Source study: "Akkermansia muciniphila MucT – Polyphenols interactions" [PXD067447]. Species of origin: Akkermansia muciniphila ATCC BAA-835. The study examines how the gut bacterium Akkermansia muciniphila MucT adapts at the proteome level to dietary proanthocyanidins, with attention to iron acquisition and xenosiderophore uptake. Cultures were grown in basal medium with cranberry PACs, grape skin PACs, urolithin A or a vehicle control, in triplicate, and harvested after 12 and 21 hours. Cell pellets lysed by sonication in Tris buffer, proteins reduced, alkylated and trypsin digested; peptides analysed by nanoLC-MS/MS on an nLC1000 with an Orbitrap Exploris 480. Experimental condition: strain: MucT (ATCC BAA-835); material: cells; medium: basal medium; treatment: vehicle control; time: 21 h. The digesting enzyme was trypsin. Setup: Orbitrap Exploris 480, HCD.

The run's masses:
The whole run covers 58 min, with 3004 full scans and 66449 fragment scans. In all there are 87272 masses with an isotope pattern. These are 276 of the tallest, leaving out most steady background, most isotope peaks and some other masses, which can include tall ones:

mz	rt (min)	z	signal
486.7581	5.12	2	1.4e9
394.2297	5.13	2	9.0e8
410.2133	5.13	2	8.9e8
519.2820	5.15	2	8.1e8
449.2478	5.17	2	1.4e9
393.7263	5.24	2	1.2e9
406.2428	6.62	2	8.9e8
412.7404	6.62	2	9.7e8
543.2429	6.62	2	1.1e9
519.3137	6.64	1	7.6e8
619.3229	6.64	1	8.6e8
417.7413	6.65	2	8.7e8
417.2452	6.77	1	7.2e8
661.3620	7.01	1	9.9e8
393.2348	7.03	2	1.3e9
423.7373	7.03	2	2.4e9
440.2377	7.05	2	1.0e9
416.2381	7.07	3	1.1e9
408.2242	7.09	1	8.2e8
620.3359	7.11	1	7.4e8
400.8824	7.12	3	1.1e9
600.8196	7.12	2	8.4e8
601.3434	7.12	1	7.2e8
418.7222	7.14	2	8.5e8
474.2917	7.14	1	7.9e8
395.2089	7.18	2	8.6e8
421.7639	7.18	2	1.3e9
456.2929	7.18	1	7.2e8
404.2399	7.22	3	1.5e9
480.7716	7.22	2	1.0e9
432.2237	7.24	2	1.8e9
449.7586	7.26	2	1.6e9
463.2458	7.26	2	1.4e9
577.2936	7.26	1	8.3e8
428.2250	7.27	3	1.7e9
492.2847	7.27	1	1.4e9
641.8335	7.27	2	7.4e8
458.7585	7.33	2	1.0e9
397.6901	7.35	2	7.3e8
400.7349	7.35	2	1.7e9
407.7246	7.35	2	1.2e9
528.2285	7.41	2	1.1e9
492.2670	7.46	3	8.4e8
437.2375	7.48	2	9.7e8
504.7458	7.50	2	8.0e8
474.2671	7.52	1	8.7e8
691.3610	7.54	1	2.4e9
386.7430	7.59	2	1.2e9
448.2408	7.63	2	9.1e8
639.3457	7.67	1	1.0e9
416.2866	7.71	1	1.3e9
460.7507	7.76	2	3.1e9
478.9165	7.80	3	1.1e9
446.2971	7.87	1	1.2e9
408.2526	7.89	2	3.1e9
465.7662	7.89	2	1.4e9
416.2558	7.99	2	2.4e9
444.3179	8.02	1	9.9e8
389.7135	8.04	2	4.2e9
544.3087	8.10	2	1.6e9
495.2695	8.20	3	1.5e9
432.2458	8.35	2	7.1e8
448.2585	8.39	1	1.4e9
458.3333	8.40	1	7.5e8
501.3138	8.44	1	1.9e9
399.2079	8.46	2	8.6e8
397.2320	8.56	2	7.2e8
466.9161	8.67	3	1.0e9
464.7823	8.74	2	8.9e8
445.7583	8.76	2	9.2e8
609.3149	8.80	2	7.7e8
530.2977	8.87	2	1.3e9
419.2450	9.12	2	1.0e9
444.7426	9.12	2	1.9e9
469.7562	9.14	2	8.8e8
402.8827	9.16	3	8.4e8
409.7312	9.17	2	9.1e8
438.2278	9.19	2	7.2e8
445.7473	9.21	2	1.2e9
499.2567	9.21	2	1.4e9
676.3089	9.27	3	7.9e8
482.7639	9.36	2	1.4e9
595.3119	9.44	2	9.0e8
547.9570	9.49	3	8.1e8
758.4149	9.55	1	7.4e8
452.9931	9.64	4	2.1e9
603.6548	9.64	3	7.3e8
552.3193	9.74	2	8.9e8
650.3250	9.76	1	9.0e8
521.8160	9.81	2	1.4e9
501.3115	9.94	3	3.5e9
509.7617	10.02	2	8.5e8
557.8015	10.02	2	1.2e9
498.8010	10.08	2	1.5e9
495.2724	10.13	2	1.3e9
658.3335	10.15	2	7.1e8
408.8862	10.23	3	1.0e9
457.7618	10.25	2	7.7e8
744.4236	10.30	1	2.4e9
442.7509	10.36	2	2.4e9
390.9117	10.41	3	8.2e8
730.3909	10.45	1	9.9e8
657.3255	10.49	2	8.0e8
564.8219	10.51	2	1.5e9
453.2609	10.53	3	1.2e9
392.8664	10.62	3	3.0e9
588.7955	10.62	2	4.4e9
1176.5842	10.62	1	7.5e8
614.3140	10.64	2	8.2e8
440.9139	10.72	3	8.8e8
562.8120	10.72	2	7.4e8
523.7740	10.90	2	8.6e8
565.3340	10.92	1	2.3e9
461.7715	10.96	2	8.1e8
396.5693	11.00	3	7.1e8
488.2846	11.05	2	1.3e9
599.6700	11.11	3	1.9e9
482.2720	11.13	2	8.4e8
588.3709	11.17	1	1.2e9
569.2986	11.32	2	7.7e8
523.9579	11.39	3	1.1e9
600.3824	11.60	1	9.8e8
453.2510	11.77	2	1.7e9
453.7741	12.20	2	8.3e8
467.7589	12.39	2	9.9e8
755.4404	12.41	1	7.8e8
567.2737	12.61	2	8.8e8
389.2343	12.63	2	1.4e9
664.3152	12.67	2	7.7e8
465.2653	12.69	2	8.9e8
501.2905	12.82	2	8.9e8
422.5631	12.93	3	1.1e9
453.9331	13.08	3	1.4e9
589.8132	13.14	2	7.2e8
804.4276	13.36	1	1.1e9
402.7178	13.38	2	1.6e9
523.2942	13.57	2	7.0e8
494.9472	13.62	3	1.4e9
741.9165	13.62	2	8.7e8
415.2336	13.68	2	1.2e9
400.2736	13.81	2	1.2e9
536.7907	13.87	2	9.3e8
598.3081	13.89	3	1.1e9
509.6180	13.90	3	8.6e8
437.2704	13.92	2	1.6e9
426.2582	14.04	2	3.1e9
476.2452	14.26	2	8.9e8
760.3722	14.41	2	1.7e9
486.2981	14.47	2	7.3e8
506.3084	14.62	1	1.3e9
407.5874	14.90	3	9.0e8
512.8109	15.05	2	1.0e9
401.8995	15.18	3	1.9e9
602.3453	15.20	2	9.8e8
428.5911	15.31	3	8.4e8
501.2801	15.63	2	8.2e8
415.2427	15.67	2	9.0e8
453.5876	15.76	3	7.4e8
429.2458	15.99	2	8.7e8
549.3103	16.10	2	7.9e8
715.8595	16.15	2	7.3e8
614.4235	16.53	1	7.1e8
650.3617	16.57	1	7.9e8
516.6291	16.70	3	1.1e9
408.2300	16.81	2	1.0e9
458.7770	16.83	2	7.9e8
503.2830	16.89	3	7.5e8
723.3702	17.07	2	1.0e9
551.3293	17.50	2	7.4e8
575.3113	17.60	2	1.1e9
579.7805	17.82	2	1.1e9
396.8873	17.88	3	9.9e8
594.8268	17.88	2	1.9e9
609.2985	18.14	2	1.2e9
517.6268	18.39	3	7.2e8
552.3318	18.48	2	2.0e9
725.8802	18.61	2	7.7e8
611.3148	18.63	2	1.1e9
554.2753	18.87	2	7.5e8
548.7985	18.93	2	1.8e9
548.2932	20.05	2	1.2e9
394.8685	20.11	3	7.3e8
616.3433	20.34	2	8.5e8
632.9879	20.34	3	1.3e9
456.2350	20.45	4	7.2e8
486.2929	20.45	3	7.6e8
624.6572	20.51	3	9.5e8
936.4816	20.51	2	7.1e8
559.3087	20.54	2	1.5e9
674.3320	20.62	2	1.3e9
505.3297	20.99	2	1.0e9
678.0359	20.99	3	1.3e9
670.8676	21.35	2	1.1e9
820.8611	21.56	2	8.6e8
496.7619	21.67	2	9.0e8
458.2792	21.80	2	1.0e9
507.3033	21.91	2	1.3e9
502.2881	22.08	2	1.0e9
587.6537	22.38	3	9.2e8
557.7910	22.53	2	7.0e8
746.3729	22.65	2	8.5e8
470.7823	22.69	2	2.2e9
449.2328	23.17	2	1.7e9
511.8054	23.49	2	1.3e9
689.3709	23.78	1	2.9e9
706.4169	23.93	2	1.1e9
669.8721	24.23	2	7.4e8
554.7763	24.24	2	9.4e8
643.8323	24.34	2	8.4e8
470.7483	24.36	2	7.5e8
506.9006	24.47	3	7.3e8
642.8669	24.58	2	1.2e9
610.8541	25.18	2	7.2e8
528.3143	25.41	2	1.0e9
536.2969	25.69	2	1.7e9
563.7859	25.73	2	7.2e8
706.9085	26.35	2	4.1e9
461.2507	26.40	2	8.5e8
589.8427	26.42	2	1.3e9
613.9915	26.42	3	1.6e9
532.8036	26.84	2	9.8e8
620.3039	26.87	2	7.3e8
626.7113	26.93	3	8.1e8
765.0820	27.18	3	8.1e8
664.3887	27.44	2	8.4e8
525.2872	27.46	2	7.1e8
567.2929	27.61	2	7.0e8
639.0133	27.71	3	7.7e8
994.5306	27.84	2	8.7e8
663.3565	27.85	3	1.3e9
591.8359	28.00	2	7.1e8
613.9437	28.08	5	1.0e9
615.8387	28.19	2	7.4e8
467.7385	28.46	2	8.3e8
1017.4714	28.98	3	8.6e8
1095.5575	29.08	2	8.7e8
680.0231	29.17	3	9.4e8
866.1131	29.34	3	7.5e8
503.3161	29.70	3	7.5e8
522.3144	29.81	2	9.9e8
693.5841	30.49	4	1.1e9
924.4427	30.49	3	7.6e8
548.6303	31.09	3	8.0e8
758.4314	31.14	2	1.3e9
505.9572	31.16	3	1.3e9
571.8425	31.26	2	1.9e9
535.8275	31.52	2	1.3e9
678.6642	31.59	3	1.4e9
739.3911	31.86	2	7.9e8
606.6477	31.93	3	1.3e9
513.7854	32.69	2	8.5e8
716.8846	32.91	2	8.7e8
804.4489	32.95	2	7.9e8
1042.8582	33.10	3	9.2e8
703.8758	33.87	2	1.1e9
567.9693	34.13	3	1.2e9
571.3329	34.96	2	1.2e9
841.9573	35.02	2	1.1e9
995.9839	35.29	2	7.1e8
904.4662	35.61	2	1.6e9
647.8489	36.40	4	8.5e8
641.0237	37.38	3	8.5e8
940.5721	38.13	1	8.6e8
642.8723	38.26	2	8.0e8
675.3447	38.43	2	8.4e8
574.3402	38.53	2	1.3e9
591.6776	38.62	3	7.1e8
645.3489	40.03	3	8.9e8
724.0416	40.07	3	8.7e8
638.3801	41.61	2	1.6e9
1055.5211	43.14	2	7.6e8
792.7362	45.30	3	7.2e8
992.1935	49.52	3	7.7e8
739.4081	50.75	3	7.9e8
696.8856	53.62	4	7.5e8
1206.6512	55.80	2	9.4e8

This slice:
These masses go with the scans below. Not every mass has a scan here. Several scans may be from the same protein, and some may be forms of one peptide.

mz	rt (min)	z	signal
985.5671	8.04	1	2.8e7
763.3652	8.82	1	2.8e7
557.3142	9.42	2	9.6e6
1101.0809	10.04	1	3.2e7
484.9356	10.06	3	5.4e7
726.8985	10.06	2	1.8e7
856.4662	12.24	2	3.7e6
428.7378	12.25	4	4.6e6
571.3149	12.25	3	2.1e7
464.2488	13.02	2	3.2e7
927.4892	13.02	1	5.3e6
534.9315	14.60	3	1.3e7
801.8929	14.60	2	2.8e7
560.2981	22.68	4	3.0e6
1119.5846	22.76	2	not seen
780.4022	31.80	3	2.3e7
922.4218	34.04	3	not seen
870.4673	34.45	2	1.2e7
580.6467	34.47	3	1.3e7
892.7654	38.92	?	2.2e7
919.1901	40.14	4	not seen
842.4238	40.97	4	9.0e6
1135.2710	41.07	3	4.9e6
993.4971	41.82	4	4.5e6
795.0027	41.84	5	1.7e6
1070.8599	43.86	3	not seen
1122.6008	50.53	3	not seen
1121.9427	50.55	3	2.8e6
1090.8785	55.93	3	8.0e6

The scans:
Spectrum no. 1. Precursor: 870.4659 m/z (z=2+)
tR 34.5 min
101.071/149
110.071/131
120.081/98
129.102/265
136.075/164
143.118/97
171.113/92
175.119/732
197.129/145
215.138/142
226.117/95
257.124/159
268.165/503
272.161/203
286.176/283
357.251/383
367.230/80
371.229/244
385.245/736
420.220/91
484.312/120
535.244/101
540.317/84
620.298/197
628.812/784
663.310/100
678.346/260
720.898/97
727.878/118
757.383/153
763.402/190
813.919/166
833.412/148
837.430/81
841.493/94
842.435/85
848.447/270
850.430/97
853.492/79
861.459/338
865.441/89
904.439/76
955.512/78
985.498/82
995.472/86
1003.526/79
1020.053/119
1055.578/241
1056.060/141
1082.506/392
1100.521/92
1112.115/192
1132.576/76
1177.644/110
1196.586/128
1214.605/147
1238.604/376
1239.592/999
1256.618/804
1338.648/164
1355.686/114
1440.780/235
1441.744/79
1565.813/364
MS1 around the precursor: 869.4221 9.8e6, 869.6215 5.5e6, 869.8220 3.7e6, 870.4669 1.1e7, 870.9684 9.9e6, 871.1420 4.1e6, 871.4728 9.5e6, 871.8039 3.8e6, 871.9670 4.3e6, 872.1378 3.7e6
Peaks accounted for: 175.119: y1 | 1256.618: y10 | 628.812: y10(2+) | 1355.686: y11 | 678.346: y11(2+) | 727.878: y12(2+) | 763.402: y13(2+) | 813.919: y14(2+) | 215.138: b2 | 286.176: b3 | 385.245: b4 | 484.312: b5 | 1565.813: b14 | 995.472: y8-17 | 1238.604: y10-18 | 1239.592: y10-17 | 620.298: y10-17(2+) | 1338.648: y11-17 | 197.129: b2-18 | 268.165: b3-18 | 357.251: a4 | 861.459: precursor-18(2+) | 143.118: internal AV-28 | 171.113: internal AV | 272.161: internal TAV | 371.229: internal TAVV | 101.071: immonium Q | 120.081: immonium F | 136.075: immonium Y
Peptide: ITAVVPFFGYARQDR (prob. 99%)

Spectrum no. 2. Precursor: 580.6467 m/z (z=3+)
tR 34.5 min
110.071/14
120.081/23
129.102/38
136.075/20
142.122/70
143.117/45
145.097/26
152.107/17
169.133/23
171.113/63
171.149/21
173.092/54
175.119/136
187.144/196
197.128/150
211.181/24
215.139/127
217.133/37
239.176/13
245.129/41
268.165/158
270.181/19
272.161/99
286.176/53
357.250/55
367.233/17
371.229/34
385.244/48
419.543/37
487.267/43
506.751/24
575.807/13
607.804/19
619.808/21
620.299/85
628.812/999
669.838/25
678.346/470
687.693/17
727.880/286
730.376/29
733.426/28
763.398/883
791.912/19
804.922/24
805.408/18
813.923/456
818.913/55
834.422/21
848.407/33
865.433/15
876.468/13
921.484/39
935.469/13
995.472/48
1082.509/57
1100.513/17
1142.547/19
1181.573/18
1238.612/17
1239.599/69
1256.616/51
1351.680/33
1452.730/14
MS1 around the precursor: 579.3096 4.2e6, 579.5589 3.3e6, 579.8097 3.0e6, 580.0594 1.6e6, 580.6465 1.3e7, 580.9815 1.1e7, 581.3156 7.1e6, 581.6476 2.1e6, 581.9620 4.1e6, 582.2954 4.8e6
Same neutral mass as scan 1, in a different charge state and at about the same time. Recurring here: that scan's b4, y1, y10, y10(2+), y11(2+), y12(2+), y13(2+) and y14(2+).
Peaks accounted for: 175.119: y1 | 865.433: y7 | 506.751: y8(2+) | 1256.616: y10 | 628.812: y10(2+) | 678.346: y11(2+) | 727.880: y12(2+) | 763.398: y13(2+) | 813.923: y14(2+) | 215.139: b2 | 286.176: b3 | 385.244: b4 | 848.407: y7-17 | 995.472: y8-17 | 1142.547: y9-17 | 1238.612: y10-18 | 1239.599: y10-17 | 619.808: y10-18(2+) | 620.299: y10-17(2+) | 669.838: y11-17(2+) | 804.922: y14-18(2+) | 805.408: y14-17(2+) | 197.128: b2-18 | 268.165: b3-18 | 367.233: b4-18 | 187.144: a2 | 357.250: a4 | 143.117: internal AV-28 | 145.097: internal TA-28 | 171.113: internal AV | 173.092: internal TA | 217.133: internal PF-28 | 245.129: internal PF | 270.181: internal AVV | 272.161: internal TAV | 371.229: internal TAVV | 120.081: immonium F | 136.075: immonium Y
Peptide: ITAVVPFFGYARQDR (prob. 99%)

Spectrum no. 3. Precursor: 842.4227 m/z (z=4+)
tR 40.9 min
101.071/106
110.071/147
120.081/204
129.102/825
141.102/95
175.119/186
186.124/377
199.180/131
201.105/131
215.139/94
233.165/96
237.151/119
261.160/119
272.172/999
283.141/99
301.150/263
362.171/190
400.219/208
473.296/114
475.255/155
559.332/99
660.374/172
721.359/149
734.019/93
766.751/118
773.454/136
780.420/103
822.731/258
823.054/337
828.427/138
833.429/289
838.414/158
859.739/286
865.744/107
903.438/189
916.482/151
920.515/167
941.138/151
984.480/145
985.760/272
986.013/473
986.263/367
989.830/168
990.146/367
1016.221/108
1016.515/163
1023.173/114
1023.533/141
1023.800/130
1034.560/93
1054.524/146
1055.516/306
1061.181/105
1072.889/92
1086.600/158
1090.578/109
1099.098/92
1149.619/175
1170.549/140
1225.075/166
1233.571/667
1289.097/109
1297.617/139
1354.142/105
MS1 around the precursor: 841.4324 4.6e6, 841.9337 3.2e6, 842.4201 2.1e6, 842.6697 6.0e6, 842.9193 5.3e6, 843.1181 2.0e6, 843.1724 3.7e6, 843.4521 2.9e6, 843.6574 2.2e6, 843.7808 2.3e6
Peaks accounted for: 175.119: y1 | 473.296: y4 | 237.151: y4(2+) | 1233.571: y22(2+) | 822.731: y22(3+) | 1297.617: y23(2+) | 1354.142: y24(2+) | 989.830: y26(3+) | 1061.181: y28(3+) | 186.124: b2 | 301.150: b3 | 400.219: b4 | 660.374: b6 | 773.454: b7 | 1225.075: y22-17(2+) | 1289.097: y23-17(2+) | 283.141: b3-18 | 362.171: internal DVF | 475.255: internal DVFL | 101.071: immonium Q | 110.071: immonium H | 120.081: immonium F
Peptide: GKDVFLIQPT(-h2o)CPPTNHNIM(ox)ELCVMVDAARR (prob. 10%); or GKDVFLIQPTCPPT(-h2o)NHNIM(ox)ELCVMVDAARR (prob. 10%); or GKDVFLIQPTCPPT(-h2o)NHNIMELCVM(ox)VDAARR (prob. 5%)
Positional isomers that this scan does not fully resolve.

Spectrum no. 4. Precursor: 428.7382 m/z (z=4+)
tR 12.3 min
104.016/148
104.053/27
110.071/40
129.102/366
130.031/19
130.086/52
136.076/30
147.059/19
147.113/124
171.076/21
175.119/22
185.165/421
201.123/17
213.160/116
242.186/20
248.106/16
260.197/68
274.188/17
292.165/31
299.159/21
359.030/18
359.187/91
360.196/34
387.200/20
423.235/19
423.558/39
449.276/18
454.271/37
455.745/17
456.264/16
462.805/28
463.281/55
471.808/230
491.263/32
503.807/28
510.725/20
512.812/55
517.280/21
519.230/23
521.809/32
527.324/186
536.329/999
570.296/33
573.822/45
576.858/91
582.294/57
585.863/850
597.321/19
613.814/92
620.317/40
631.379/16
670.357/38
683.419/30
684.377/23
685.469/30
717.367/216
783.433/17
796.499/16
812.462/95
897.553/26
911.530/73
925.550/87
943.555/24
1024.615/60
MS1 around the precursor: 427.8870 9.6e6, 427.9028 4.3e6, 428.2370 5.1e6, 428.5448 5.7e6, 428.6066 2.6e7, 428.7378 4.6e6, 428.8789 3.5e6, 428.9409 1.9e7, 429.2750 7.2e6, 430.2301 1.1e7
Peaks accounted for: 175.119: y1 | 455.745: y7(2+) | 491.263: y8(2+) | 570.296: y10(2+) | 613.814: y11(2+) | 670.357: y12(2+) | 104.053: immonium M | 110.071: immonium H
Peptide: MKIISGTAHRELAER (prob. 90%)

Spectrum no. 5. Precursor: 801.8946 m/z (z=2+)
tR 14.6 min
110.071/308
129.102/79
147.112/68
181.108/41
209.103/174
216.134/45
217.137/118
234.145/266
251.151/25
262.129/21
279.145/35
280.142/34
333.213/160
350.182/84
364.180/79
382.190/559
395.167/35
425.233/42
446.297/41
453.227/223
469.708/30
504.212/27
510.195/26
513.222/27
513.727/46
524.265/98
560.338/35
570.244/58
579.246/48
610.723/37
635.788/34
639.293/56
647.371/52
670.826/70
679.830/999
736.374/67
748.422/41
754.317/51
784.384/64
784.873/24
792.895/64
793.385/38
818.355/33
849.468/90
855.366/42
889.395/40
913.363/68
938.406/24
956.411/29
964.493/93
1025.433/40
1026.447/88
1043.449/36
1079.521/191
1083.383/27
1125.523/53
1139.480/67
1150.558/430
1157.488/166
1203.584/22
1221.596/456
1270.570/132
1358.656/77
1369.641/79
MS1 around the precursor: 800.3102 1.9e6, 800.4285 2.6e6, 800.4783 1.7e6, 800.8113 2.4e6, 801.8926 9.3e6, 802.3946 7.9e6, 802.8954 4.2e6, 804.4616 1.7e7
Peaks accounted for: 147.112: y1 | 234.145: y2 | 333.213: y3 | 446.297: y4 | 560.338: y5 | 647.371: y6 | 748.422: y7 | 849.468: y8 | 425.233: y8(2+) | 964.493: y9 | 1079.521: y10 | 1150.558: y11 | 1221.596: y12 | 1358.656: y13 | 679.830: y13(2+) | 736.374: y14(2+) | 382.190: b3 | 453.227: b4 | 524.265: b5 | 639.293: b6 | 754.317: b7 | 855.366: b8 | 956.411: b9 | 1043.449: b10 | 1157.488: b11 | 579.246: b11(2+) | 1270.570: b12 | 635.788: b12(2+) | 1369.641: b13 | 129.102: y1-18 | 216.134: y2-18 | 1203.584: y12-18 | 670.826: y13-18(2+) | 364.180: b3-18 | 938.406: b9-18 | 469.708: b9-18(2+) | 1025.433: b10-18 | 513.222: b10-18(2+) | 1139.480: b11-18 | 570.244: b11-18(2+) | 217.137: a2 | 792.895: precursor-18(2+) | 793.385: precursor-17(2+) | 181.108: internal HA-28 | 209.103: internal HA | 251.151: internal IH | 280.142: internal HAA | 395.167: internal HAAD | 110.071: immonium H
Peptide: MIHAADDTTSNIVSK (prob. 99%)

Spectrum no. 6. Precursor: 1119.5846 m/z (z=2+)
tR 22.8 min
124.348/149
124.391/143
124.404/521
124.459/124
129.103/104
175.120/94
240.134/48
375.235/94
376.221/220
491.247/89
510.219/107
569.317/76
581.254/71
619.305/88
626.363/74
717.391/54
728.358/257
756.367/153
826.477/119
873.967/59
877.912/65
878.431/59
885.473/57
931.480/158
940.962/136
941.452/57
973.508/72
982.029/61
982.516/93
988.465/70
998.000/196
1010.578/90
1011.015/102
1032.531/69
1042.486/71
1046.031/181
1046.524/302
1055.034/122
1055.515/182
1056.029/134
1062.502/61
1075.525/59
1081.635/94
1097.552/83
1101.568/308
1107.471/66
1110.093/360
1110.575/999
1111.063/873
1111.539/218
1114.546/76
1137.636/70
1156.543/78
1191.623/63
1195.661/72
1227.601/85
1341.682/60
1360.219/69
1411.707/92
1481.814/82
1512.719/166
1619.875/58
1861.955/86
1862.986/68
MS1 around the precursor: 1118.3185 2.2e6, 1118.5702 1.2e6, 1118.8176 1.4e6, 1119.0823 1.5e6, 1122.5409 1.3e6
Peaks accounted for: 376.221: y4 | 491.247: y5 | 619.305: y6 | 756.367: y7 | 941.452: y9 | 1042.486: y10 | 1156.543: y11 | 1411.707: y14 | 626.363: b6 | 826.477: b8 | 1081.635: b11 | 1195.661: b12 | 1481.814: b15 | 873.967: b17(2+) | 1861.955: b18 | 931.480: b18(2+) | 1046.031: b21(2+) | 129.103: y1-18 | 973.508: b19-17(2+) | 1110.093: precursor-18(2+) | 1110.575: precursor-17(2+) | 1046.524: b21(2+) isotope
Peptide: ARGEVISIALANTGQHQDTGAK as its M+1 isotope (prob. 90%)

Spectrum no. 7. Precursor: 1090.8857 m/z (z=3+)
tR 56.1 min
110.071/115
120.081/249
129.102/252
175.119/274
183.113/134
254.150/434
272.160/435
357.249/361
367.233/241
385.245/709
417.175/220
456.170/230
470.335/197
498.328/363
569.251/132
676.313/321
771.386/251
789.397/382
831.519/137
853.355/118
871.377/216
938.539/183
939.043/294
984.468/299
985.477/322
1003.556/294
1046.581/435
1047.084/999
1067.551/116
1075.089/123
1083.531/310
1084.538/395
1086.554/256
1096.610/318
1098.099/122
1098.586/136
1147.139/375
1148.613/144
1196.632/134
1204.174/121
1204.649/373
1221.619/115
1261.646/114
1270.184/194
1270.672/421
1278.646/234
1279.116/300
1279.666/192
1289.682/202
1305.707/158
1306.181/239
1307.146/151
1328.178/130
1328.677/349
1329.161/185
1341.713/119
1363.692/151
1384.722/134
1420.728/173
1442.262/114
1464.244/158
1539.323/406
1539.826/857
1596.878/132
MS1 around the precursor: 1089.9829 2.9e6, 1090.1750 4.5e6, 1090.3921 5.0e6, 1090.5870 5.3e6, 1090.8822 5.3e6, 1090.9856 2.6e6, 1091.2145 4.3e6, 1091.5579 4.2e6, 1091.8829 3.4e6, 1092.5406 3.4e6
Peaks accounted for: 175.119: y1 | 1279.666: y10 | 1221.619: y20(2+) | 1278.646: y21(2+) | 1328.178: y22(2+) | 1363.692: y23(2+) | 1261.646: y10-18 | 120.081: immonium F | 1328.677: y22(2+) isotope
Peptide: AAAMSLAVNGFINDLVQEFPMEYSVELRR (prob. 60%)

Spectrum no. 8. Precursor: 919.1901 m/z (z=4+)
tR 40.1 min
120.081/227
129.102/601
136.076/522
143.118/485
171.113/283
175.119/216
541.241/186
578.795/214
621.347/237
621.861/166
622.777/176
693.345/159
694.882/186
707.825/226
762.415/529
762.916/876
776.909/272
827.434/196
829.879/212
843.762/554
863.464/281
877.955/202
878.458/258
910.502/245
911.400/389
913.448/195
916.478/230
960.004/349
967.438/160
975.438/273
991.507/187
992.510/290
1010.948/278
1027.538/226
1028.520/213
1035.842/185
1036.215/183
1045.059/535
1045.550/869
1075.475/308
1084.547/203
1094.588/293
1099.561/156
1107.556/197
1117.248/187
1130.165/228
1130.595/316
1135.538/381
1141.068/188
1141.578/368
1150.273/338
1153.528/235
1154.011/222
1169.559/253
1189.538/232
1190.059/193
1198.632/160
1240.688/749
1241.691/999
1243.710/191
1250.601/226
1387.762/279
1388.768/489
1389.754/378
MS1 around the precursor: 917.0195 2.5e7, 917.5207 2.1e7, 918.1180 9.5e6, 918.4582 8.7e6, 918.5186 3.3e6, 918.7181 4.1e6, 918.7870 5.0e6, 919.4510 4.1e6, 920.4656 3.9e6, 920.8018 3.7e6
Peaks accounted for: 175.119: y1 | 1169.559: y9 | 829.879: y14(2+) | 911.400: y15(2+) | 975.438: y16(2+) | 1010.948: y17(2+) | 1075.475: y18(2+) | 1153.528: y20(2+) | 1135.538: y29(3+) | 171.113: b2 | 762.916: b14(2+) | 827.434: b15(2+) | 143.118: a2 | 120.081: immonium F | 136.076: immonium Y
Peptide: LGVPEQERQFLAGVEAQYDSESAYSNMKEELR (prob. 90%)

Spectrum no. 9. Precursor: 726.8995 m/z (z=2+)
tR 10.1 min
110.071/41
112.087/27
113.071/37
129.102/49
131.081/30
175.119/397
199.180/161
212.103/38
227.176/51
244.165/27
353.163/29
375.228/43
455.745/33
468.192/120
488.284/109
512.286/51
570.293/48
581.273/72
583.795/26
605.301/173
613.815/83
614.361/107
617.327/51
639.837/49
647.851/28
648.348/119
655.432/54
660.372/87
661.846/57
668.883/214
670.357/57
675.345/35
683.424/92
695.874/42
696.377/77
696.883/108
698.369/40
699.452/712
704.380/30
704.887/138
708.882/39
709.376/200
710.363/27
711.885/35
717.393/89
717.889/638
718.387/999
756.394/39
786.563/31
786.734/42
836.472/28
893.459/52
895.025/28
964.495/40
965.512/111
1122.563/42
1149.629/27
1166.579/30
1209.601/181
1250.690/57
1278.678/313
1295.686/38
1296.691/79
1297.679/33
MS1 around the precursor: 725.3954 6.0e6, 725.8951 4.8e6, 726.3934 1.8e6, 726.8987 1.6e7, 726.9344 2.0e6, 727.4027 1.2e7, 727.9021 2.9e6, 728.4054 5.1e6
Compared with scan 4, this peptide measures about 259.14 Da lighter. The peaks in common include that scan's y1, y7(2+), y10(2+), y11(2+) and y12(2+).
Peaks accounted for: 175.119: y1 | 488.284: y4 | 617.327: y5 | 455.745: y7(2+) | 570.293: y10(2+) | 613.815: y11(2+) | 670.357: y12(2+) | 227.176: b2 | 836.472: b8 | 965.512: b9 | 1149.629: b11 | 1278.678: b12 | 639.837: b12(2+) | 756.394: y6-17 | 893.459: y7-17 | 964.495: y8-17 | 1122.563: y10-17 | 1209.601: y11-17 | 605.301: y11-17(2+) | 661.846: y12-17(2+) | 199.180: a2 | 1250.690: a12 | 717.889: precursor-18(2+) | 718.387: precursor-17(2+) | 110.071: immonium H | 112.087: immonium R-17
Peptide: IISGTAHRELAER (prob. 99%)

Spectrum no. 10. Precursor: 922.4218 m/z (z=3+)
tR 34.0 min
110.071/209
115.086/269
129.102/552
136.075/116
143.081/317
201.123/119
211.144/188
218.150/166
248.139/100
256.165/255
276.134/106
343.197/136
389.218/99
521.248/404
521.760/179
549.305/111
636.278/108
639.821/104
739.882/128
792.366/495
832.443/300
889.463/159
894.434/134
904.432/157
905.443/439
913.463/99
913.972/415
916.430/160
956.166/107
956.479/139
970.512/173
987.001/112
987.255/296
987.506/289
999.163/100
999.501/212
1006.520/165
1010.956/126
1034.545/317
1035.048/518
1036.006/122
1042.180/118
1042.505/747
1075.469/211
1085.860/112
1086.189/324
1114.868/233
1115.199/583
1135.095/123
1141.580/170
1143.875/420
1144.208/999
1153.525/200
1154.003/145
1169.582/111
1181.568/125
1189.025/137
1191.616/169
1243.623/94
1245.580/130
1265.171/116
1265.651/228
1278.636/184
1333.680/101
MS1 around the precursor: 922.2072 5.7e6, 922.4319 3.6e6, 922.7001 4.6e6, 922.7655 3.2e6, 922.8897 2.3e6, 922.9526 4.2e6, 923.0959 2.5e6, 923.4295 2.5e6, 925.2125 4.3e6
Relative to scan 8, this peptide measures about 908.49 Da lighter. Shared peaks include that scan's y9, y17(2+), y18(2+) and y20(2+).
Peaks accounted for: 1169.582: y9 | 1010.956: y17(2+) | 1075.469: y18(2+) | 1153.525: y20(2+) | 1189.025: y21(2+) | 1245.580: y22(2+) | 276.134: b2 | 389.218: b3 | 248.139: a2 | 916.430: precursor-18(3+) | 136.075: immonium Y
Peptide: QFLAGVEAQYDSESAYSNMKEELR (prob. 90%)
Probable second peptide in the scan: AALSSMEEAEHFNSLGALYGKTVHVHLGVDTGMGR [z=4] - 143.081: b2 | 256.165: b3 | 343.197: b4 | 521.248: y5 | 636.278: y6 | 792.366: y8 | 1042.505: y10 | 1141.580: y11 | 1278.636: y12

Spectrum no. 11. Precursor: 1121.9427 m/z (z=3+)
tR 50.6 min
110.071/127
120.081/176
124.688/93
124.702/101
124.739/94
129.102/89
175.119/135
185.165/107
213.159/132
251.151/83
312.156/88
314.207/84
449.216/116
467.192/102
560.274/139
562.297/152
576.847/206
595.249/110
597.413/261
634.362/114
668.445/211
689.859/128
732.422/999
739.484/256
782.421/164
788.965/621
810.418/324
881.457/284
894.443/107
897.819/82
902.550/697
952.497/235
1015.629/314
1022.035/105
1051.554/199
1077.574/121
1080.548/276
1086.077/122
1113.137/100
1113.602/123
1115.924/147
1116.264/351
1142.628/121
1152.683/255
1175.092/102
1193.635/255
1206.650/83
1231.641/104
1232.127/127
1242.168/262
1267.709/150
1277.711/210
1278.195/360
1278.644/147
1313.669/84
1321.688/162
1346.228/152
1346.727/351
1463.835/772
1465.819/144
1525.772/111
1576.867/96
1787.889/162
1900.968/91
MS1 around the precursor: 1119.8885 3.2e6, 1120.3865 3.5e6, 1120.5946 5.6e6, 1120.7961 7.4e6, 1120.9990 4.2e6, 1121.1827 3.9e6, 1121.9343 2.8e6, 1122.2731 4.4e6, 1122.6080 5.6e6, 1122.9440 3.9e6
Peaks accounted for: 175.119: y1 | 597.413: y5 | 668.445: y6 | 739.484: y7 | 902.550: y8 | 1015.629: y9 | 1152.683: y10 | 576.847: y10(2+) | 1267.709: y11 | 634.362: y11(2+) | 1463.835: y13 | 732.422: y13(2+) | 788.965: y14(2+) | 1086.077: y19(2+) | 1142.628: y20(2+) | 1206.650: y21(2+) | 1242.168: y22(2+) | 1277.711: y23(2+) | 1346.228: y24(2+) | 213.159: b2 | 314.207: b3 | 560.274: b5 | 810.418: b7 | 881.457: b8 | 952.497: b9 | 1080.548: b10 | 1193.635: b11 | 1321.688: b12 | 689.859: b13(2+) | 1525.772: b14 | 1787.889: b16 | 894.443: b16(2+) | 1900.968: b17 | 1175.092: b21(2+) | 1231.641: b22(2+) | 1077.574: y19-17(2+) | 185.165: a2 | 782.421: a7 | 1115.924: precursor-18(3+) | 1116.264: precursor-17(3+) | 251.151: internal LH | 312.156: internal PVD | 449.216: internal PVDH | 467.192: internal GFFD | 562.297: internal PVDHL | 110.071: immonium H | 120.081: immonium F | 1346.727: y24(2+) isotope
Peptide: VLTMDLHAAQIQGFFDIPVDHLYAAPVLIR (prob. 90%)

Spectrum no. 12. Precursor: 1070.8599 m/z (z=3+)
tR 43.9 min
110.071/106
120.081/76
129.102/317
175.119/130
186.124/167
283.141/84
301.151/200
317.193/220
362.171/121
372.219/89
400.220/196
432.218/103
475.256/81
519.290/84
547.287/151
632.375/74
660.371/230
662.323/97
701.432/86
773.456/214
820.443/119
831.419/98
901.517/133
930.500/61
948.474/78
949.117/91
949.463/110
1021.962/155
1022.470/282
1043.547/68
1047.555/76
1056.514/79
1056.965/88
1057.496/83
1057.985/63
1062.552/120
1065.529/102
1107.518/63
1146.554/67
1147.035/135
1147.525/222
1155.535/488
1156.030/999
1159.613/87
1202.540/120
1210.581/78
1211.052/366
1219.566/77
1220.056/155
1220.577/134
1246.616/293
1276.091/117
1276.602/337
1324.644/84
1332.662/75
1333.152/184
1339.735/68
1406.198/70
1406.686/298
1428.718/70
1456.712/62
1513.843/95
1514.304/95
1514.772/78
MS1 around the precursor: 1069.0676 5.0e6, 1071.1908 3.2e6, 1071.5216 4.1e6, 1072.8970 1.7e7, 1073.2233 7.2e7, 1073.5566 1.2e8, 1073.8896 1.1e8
Peaks accounted for: 175.119: y1 | 317.193: y3 | 432.218: y4 | 662.323: y6 | 1155.535: y21(2+) | 1219.566: y22(2+) | 1276.091: y23(2+) | 1332.662: y24(2+) | 1406.198: y25(2+) | 186.124: b2 | 301.151: b3 | 400.220: b4 | 547.287: b5 | 660.371: b6 | 773.456: b7 | 901.517: b8 | 1211.052: y22-17(2+) | 283.141: b3-18 | 519.290: a5 | 632.375: a6 | 362.171: internal DVF | 475.256: internal DVFL | 110.071: immonium H | 120.081: immonium F | 1156.030: y21(2+) isotope | 1276.602: y23(2+) isotope
Peptide: GKDVFLIQPTCPPT(-h2o)NHNIM(ox)ELCVMVDAAR (prob. 15%); or GKDVFLIQPT(-h2o)CPPTNHNIM(ox)ELCVMVDAAR (prob. 15%); or GKDVFLIQPTCPPTNHNIM(ox)E(-h2o)LCVMVDAAR (prob. 5%)
Positional isomers that this scan does not fully resolve.

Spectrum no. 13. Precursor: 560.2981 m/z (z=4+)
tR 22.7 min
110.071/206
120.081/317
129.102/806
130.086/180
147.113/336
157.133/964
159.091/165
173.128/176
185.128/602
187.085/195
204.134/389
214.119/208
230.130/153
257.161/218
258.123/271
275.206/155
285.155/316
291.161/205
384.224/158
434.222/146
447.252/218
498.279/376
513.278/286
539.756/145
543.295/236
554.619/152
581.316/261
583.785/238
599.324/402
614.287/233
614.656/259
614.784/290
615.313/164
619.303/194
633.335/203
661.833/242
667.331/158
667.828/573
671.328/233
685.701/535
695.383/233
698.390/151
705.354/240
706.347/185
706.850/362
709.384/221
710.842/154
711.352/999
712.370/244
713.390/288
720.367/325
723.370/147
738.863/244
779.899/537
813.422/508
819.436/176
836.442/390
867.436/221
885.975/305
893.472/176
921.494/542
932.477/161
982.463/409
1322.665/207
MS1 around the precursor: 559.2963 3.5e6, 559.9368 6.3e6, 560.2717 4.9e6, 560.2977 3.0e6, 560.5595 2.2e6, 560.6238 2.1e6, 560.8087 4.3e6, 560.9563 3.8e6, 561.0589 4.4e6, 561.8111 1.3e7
Peaks accounted for: 147.113: y1 | 619.303: y6 | 614.287: y12(2+) | 706.347: y14(2+) | 513.278: b5 | 713.390: b7 | 129.102: y1-18 | 130.086: y1-17 | 257.161: y3-18 | 695.383: b7-18 | 110.071: immonium H | 614.784: y12(2+) isotope | 706.850: y14(2+) isotope
Peptide: ARGEVISIALANTGQHQDTGAK as its M+1 isotope (prob. 90%)

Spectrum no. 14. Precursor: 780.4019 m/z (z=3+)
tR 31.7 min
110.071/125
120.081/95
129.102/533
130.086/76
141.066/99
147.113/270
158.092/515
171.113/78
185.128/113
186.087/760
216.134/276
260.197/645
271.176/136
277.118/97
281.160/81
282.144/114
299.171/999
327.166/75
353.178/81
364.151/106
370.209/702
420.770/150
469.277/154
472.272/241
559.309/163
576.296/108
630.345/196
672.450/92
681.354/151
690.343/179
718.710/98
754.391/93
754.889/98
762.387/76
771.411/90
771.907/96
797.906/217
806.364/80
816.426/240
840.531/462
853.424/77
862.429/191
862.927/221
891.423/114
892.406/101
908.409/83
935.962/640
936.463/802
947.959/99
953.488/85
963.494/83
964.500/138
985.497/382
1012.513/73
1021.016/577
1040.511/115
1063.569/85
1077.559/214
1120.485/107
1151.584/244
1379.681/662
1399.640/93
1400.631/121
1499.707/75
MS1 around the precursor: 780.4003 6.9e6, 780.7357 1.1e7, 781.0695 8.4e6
Peaks accounted for: 147.113: y1 | 260.197: y2 | 472.272: y4 | 559.309: y5 | 630.345: y6 | 816.426: y7 | 953.488: y8 | 1151.584: y10 | 576.296: y10(2+) | 1379.681: y12 | 690.343: y12(2+) | 754.391: y13(2+) | 797.906: y14(2+) | 862.429: y15(2+) | 935.962: y16(2+) | 985.497: y17(2+) | 1021.016: y18(2+) | 1077.559: y19(2+) | 718.710: y19(3+) | 186.087: b2 | 299.171: b3 | 370.209: b4 | 469.277: b5 | 762.387: b14(2+) | 1040.511: b19(2+) | 129.102: y1-18 | 130.086: y1-17 | 936.463: y8-17 | 853.424: y15-18(2+) | 281.160: b3-18 | 282.144: b3-17 | 353.178: b4-17 | 158.092: a2 | 271.176: a3 | 171.113: internal AV | 185.128: internal AL | 216.134: internal SK | 277.118: internal FE | 364.151: internal FES | 110.071: immonium H | 120.081: immonium F | 754.889: y13(2+) isotope | 862.927: y15(2+) isotope
Peptide: NALAVFESKPMPTHWASPDIK (prob. 99%)

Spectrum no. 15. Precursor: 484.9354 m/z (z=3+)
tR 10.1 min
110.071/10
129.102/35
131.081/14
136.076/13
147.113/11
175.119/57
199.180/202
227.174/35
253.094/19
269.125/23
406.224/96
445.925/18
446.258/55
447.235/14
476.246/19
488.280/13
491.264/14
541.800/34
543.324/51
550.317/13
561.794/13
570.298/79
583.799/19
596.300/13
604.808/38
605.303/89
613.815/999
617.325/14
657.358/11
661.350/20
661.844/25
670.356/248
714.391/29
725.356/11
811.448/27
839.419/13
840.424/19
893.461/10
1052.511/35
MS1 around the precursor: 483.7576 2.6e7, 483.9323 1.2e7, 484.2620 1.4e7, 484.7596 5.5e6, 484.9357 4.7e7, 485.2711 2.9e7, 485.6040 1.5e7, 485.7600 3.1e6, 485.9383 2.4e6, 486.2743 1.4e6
The same neutral mass as scan 9, in a different charge state and at about the same time. The peaks in common include that scan's b2, y1, y4, y5, y10(2+), y11(2+) and y12(2+).
Peaks accounted for: 175.119: y1 | 488.280: y4 | 617.325: y5 | 491.264: y8(2+) | 570.298: y10(2+) | 613.815: y11(2+) | 670.356: y12(2+) | 227.174: b2 | 893.461: y7-17 | 447.235: y7-17(2+) | 604.808: y11-18(2+) | 605.303: y11-17(2+) | 661.350: y12-18(2+) | 661.844: y12-17(2+) | 199.180: a2 | 110.071: immonium H
Peptide: IISGTAHRELAER (prob. 99%)

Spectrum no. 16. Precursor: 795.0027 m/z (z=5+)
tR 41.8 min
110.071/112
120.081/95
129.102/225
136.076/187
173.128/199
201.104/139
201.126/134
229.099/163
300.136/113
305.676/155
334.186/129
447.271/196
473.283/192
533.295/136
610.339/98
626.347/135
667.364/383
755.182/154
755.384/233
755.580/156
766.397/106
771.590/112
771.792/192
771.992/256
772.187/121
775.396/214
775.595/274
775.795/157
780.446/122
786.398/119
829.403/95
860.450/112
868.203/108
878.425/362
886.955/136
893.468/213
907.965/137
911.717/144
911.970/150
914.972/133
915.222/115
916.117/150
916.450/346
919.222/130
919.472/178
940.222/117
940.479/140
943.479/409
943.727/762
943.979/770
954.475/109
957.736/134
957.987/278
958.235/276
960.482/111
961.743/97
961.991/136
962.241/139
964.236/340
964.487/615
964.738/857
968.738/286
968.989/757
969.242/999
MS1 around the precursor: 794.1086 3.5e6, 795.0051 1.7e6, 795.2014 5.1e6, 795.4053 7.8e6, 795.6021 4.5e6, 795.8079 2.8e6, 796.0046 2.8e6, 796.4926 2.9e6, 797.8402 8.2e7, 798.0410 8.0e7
Peaks accounted for: 473.283: y4 | 610.339: y5 | 305.676: y5(2+) | 667.364: y6 | 334.186: y6(2+) | 780.446: y7 | 447.271: y8(2+) | 533.295: y10(2+) | 626.347: y12(2+) | 943.479: y27(3+) | 110.071: immonium H | 136.076: immonium Y
Peptide: IAGSCIERVLTSDTVPMAYGPKVDCISVGDLLGHAVQR (prob. 60%)

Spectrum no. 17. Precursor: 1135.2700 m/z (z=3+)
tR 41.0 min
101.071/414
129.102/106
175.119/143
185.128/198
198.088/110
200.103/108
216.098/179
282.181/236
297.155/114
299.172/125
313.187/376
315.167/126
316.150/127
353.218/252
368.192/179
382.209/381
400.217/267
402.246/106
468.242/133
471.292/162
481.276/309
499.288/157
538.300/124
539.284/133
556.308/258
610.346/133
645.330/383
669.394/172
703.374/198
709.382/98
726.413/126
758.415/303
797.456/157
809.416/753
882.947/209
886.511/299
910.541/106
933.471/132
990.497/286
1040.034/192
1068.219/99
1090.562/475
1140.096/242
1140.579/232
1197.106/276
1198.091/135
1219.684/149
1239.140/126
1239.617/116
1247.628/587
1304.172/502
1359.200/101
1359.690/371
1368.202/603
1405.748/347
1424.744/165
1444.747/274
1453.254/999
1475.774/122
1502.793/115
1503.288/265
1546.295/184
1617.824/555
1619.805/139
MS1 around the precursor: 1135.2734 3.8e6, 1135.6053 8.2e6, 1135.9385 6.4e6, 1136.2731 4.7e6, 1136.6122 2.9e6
Peaks accounted for: 175.119: y1 | 402.246: y3 | 645.330: y5 | 758.415: y6 | 886.511: y7 | 1219.684: y10 | 610.346: y10(2+) | 1405.748: y12 | 703.374: y12(2+) | 1617.824: y14 | 809.416: y14(2+) | 882.947: y15(2+) | 933.471: y16(2+) | 990.497: y17(2+) | 1040.034: y18(2+) | 1090.562: y19(2+) | 1140.096: y20(2+) | 1197.106: y21(2+) | 1247.628: y22(2+) | 1304.172: y23(2+) | 1368.202: y24(2+) | 1424.744: y25(2+) | 1453.254: y26(2+) | 1502.793: y27(2+) | 1546.295: y28(2+) | 185.128: b2 | 313.187: b3 | 400.217: b4 | 499.288: b5 | 556.308: b6 | 669.394: b7 | 797.456: b8 | 910.541: b9 | 1359.200: y24-18(2+) | 1359.690: y24-17(2+) | 1444.747: y26-17(2+) | 382.209: b4-18 | 481.276: b5-18 | 538.300: b6-18 | 539.284: b6-17 | 471.292: a5 | 198.088: internal QS-18 | 200.103: internal AQ | 216.098: internal QS | 297.155: internal QSV-18 | 299.172: internal GIQ | 315.167: internal QSV | 101.071: immonium Q | 1503.288: y27(2+) isotope
Peptide: IAQSVGIQLTNVTVNTFPDGESFVKINENIR (prob. 99%)

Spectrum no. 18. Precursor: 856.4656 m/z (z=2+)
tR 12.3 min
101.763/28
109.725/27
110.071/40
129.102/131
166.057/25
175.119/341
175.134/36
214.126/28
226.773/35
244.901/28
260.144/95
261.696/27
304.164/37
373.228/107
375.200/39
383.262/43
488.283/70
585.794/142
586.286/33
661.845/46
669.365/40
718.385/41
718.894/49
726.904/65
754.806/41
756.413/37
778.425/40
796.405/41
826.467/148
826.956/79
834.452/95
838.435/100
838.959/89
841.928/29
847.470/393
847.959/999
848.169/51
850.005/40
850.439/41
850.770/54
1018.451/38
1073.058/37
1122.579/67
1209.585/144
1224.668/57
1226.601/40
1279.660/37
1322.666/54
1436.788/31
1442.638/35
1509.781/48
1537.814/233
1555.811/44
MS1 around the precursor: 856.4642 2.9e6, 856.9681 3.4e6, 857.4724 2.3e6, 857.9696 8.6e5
Relative to scan 9, the neutral mass is about 259.13 Da heavier. Shared peaks include scan 9's y1 and y4. Moved by the same mass: that scan's b9 to 1224.668 (b11 here), b12 to 1537.814 (b14 here).
Peaks accounted for: 175.119: y1 | 304.164: y2 | 375.200: y3 | 488.283: y4 | 1226.601: y11 | 726.904: y13(2+) | 260.144: b2 | 373.228: b3 | 1224.668: b11 | 669.365: b12(2+) | 1537.814: b14 | 756.413: y6-17 | 1122.579: y10-17 | 1209.585: y11-17 | 1322.666: y12-17 | 661.845: y12-17(2+) | 718.385: y13-17(2+) | 847.470: precursor-18(2+) | 847.959: precursor-17(2+) | 110.071: immonium H
Peptide: MKIISGTAHRELAER (prob. 99%)

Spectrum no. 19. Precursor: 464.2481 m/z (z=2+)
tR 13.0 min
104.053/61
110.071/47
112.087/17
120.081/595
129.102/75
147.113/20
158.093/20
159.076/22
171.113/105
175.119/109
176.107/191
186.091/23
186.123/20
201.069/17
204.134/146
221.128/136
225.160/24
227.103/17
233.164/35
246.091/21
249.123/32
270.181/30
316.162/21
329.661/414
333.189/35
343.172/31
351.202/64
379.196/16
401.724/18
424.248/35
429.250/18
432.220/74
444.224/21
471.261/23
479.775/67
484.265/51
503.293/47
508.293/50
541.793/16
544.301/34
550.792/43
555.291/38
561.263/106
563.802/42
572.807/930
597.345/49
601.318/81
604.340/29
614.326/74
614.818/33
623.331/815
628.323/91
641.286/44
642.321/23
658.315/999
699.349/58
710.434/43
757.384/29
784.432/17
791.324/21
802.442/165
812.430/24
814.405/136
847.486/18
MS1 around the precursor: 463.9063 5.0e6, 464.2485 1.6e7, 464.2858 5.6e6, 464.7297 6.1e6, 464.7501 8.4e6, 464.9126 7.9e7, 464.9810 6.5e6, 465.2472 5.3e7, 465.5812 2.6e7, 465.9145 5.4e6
Peaks accounted for: 175.119: y1 | 432.220: y3 | 561.263: y4 | 658.315: y5 | 329.661: y5(2+) | 757.384: y6 | 379.196: y6(2+) | 814.405: y7 | 171.113: b2 | 270.181: b3 | 158.093: y1-17 | 641.286: y5-17 | 112.087: immonium R-17
Peptide: LGVPEQER (prob. 99%)
Probable second peptide in the scan: MNEPAHLIHTAR [z=3] - 246.091: b2 | 484.265: y4 | 597.345: y5 | 710.434: y6 | 847.486: y7

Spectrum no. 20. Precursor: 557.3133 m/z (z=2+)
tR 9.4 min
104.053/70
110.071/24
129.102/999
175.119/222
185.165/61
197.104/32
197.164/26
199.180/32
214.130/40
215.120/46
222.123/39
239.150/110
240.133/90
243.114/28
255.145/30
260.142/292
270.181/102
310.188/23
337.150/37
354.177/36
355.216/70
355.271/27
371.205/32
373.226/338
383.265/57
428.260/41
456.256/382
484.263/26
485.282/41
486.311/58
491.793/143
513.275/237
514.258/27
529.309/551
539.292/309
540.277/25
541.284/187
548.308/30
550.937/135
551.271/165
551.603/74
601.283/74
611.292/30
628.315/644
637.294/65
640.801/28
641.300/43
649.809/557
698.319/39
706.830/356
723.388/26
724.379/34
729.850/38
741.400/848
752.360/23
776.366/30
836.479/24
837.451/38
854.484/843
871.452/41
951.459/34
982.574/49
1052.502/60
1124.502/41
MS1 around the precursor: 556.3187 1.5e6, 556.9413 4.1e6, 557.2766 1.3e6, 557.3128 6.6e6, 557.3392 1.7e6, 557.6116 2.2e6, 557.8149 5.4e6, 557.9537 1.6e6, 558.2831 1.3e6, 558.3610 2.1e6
Relative to scan 18, this peptide measures about 598.30 Da lighter. Shared peaks include that scan's b2, b3 and y1.
Peaks accounted for: 175.119: y1 | 484.263: y4 | 541.284: y5 | 628.315: y6 | 741.400: y7 | 371.205: y7(2+) | 854.484: y8 | 982.574: y9 | 491.793: y9(2+) | 260.142: b2 | 373.226: b3 | 486.311: b4 | 611.292: y6-17 | 723.388: y7-18 | 724.379: y7-17 | 836.479: y8-18 | 837.451: y8-17 | 243.114: b2-17 | 355.216: b3-18 | 548.308: precursor-18(2+) | 355.271: internal KII | 104.053: immonium M | 110.071: immonium H
Peptide: MKIISGTAHR (prob. 99%)

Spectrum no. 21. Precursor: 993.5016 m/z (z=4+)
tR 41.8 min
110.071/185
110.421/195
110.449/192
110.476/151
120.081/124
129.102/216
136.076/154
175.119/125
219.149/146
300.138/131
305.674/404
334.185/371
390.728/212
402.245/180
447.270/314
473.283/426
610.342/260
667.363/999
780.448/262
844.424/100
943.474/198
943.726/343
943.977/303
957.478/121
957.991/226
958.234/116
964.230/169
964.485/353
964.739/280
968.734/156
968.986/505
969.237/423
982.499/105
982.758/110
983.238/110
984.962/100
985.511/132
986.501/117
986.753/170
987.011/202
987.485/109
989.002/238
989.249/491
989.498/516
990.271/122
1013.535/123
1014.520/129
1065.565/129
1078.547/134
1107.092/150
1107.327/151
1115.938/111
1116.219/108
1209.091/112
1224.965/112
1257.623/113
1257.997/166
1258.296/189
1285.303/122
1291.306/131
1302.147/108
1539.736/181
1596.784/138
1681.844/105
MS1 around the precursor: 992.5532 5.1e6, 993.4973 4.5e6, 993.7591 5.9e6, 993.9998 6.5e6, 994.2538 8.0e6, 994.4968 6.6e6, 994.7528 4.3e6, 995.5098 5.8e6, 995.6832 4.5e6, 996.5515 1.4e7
Peaks accounted for: 175.119: y1 | 402.245: y3 | 473.283: y4 | 610.342: y5 | 305.674: y5(2+) | 667.363: y6 | 334.185: y6(2+) | 780.448: y7 | 390.728: y7(2+) | 447.270: y8(2+) | 943.474: y27(3+) | 989.002: precursor-18(4+) | 989.249: precursor-17(4+) | 300.138: internal PMA | 110.071: immonium H | 136.076: immonium Y | 989.498: precursor-17(4+) isotope
Peptide: IAGSCIERVLTSDTVPMAYGPKVDCISVGDLLGHAVQR (prob. 90%)

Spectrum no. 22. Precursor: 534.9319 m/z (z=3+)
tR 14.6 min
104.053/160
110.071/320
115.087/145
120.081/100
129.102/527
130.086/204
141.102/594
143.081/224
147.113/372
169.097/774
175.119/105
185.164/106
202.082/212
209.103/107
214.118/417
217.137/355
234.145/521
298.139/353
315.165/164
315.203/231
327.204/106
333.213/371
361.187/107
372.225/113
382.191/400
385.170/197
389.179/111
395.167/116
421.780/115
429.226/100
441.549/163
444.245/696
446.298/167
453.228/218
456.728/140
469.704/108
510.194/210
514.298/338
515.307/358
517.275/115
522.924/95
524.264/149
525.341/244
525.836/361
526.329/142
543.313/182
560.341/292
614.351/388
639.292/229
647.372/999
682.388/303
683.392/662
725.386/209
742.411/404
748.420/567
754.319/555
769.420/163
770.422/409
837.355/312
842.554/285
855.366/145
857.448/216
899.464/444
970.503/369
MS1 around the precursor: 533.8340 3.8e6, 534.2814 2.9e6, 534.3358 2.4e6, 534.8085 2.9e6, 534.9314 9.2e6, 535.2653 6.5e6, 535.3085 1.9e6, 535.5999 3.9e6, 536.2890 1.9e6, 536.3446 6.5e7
Same neutral mass as scan 5, at another charge and at about the same time. Recurring here: that scan's b8, y1, y2, y3, y4, y5, y6 and y7.
Peaks accounted for: 147.113: y1 | 234.145: y2 | 333.213: y3 | 446.298: y4 | 560.341: y5 | 647.372: y6 | 748.420: y7 | 382.191: b3 | 453.228: b4 | 524.264: b5 | 639.292: b6 | 754.319: b7 | 855.366: b8 | 129.102: y1-18 | 130.086: y1-17 | 315.203: y3-18 | 543.313: y5-17 | 837.355: b8-18 | 469.704: b9-18(2+) | 217.137: a2 | 315.165: internal SNI | 327.204: internal NIV | 395.167: internal HAAD | 104.053: immonium M | 110.071: immonium H
Peptide: MIHAADDTTSNIVSK (prob. 99%)

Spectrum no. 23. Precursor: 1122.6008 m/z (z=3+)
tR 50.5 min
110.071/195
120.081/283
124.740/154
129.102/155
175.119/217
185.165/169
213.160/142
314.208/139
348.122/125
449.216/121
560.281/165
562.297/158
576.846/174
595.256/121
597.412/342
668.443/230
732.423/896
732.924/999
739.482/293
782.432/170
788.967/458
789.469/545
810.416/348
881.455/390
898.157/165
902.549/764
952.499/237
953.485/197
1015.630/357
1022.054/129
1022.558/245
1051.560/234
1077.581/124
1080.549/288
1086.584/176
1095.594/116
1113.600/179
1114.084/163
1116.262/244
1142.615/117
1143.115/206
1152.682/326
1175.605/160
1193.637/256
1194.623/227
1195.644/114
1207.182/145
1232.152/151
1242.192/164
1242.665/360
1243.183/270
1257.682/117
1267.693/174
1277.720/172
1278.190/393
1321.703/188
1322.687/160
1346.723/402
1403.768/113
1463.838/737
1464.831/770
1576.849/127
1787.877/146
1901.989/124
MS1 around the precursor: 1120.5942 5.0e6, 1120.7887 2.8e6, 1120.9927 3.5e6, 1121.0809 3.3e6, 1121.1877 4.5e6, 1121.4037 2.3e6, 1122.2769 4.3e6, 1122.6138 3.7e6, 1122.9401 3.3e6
Peaks accounted for: 175.119: y1 | 597.412: y5 | 668.443: y6 | 739.482: y7 | 902.549: y8 | 1015.630: y9 | 1152.682: y10 | 576.846: y10(2+) | 1463.838: y13 | 732.423: y13(2+) | 788.967: y14(2+) | 1022.054: y18(2+) | 1086.584: y19(2+) | 1143.115: y20(2+) | 1242.665: y22(2+) | 1278.190: y23(2+) | 1346.723: y24(2+) | 213.160: b2 | 314.208: b3 | 560.281: b5 | 810.416: b7 | 881.455: b8 | 952.499: b9 | 1080.549: b10 | 1193.637: b11 | 1322.687: b12 | 1077.581: y19-18(2+) | 1175.605: b11-18 | 185.165: a2 | 1116.262: precursor-18(3+) | 348.122: internal TMD | 449.216: internal PVDH | 562.297: internal PVDHL | 110.071: immonium H | 120.081: immonium F | 732.924: y13(2+) isotope | 789.469: y14(2+) isotope | 1022.558: y18(2+) isotope | 1464.831: y13 isotope
Peptide: VLTMDLHAAQIQ(deam)GFFDIPVDHLYAAPVLIR as its M+1 isotope (prob. 90%)

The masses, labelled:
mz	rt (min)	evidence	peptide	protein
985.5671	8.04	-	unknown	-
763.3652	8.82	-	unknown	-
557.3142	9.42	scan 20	MKIISGTAHR	prs
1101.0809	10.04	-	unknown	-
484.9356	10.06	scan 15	IISGTAHRELAER	prs
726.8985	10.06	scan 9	IISGTAHRELAER	prs
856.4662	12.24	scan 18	MKIISGTAHRELAER	prs
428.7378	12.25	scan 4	MKIISGTAHRELAER	prs
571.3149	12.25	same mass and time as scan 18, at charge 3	MKIISGTAHRELAER	prs
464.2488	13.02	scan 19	LGVPEQER	FeS assembly protein SufB (B2UNV6)
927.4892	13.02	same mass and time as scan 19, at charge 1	LGVPEQER	FeS assembly protein SufB (B2UNV6)
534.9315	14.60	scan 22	MIHAADDTTSNIVSK	FeS assembly protein SufB (B2UNV6)
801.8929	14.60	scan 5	MIHAADDTTSNIVSK	FeS assembly protein SufB (B2UNV6)
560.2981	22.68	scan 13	ARGEVISIALANTGQHQDTGAK as its M+1 isotope	FeS assembly protein SufB (B2UNV6)
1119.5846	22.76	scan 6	ARGEVISIALANTGQHQDTGAK as its M+1 isotope	FeS assembly protein SufB (B2UNV6)
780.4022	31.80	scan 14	NALAVFESKPMPTHWASPDIK	FeS assembly protein SufB (B2UNV6)
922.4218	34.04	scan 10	QFLAGVEAQYDSESAYSNMKEELR	FeS assembly protein SufB (B2UNV6)
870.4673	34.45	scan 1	ITAVVPFFGYARQDR	prs
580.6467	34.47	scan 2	ITAVVPFFGYARQDR	prs
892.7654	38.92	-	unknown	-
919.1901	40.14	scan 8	LGVPEQERQFLAGVEAQYDSESAYSNMKEELR	FeS assembly protein SufB (B2UNV6)
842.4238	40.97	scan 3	GKDVFLIQPT(-h2o)CPPTNHNIM(ox)ELCVMVDAARR (only a guess)	prs, if the peptide is right
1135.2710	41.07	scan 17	IAQSVGIQLTNVTVNTFPDGESFVKINENIR	prs
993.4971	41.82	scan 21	IAGSCIERVLTSDTVPMAYGPKVDCISVGDLLGHAVQR	a variant or close relative of prs
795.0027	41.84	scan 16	IAGSCIERVLTSDTVPMAYGPKVDCISVGDLLGHAVQR (uncertain)	a variant or close relative of prs, if the peptide is right
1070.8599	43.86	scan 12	GKDVFLIQPTCPPT(-h2o)NHNIM(ox)ELCVMVDAAR (only a guess)	prs, if the peptide is right
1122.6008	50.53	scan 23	VLTMDLHAAQIQ(deam)GFFDIPVDHLYAAPVLIR as its M+1 isotope	prs
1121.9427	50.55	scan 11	VLTMDLHAAQIQGFFDIPVDHLYAAPVLIR	prs
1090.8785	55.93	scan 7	AAAMSLAVNGFINDLVQEFPMEYSVELRR (uncertain)	FeS assembly protein SufB (B2UNV6), if the peptide is right

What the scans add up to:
- Scans 1, 2, 4, 9, 11, 15, 17, 18, 20, 21 and 23: 7 peptides of Ribose-phosphate pyrophosphokinase (prs, B2UL20) or of its close relatives. Scans 3, 12 and 16 may belong here too.
- Scans 5, 6, 8, 10, 13, 14, 19 and 22: 6 peptides of FeS assembly protein SufB (Amuc_0488, B2UNV6). These scans cover residues 64-84, 119-150 and 322-358 of its 478 residues. Scan 7 may belong here too.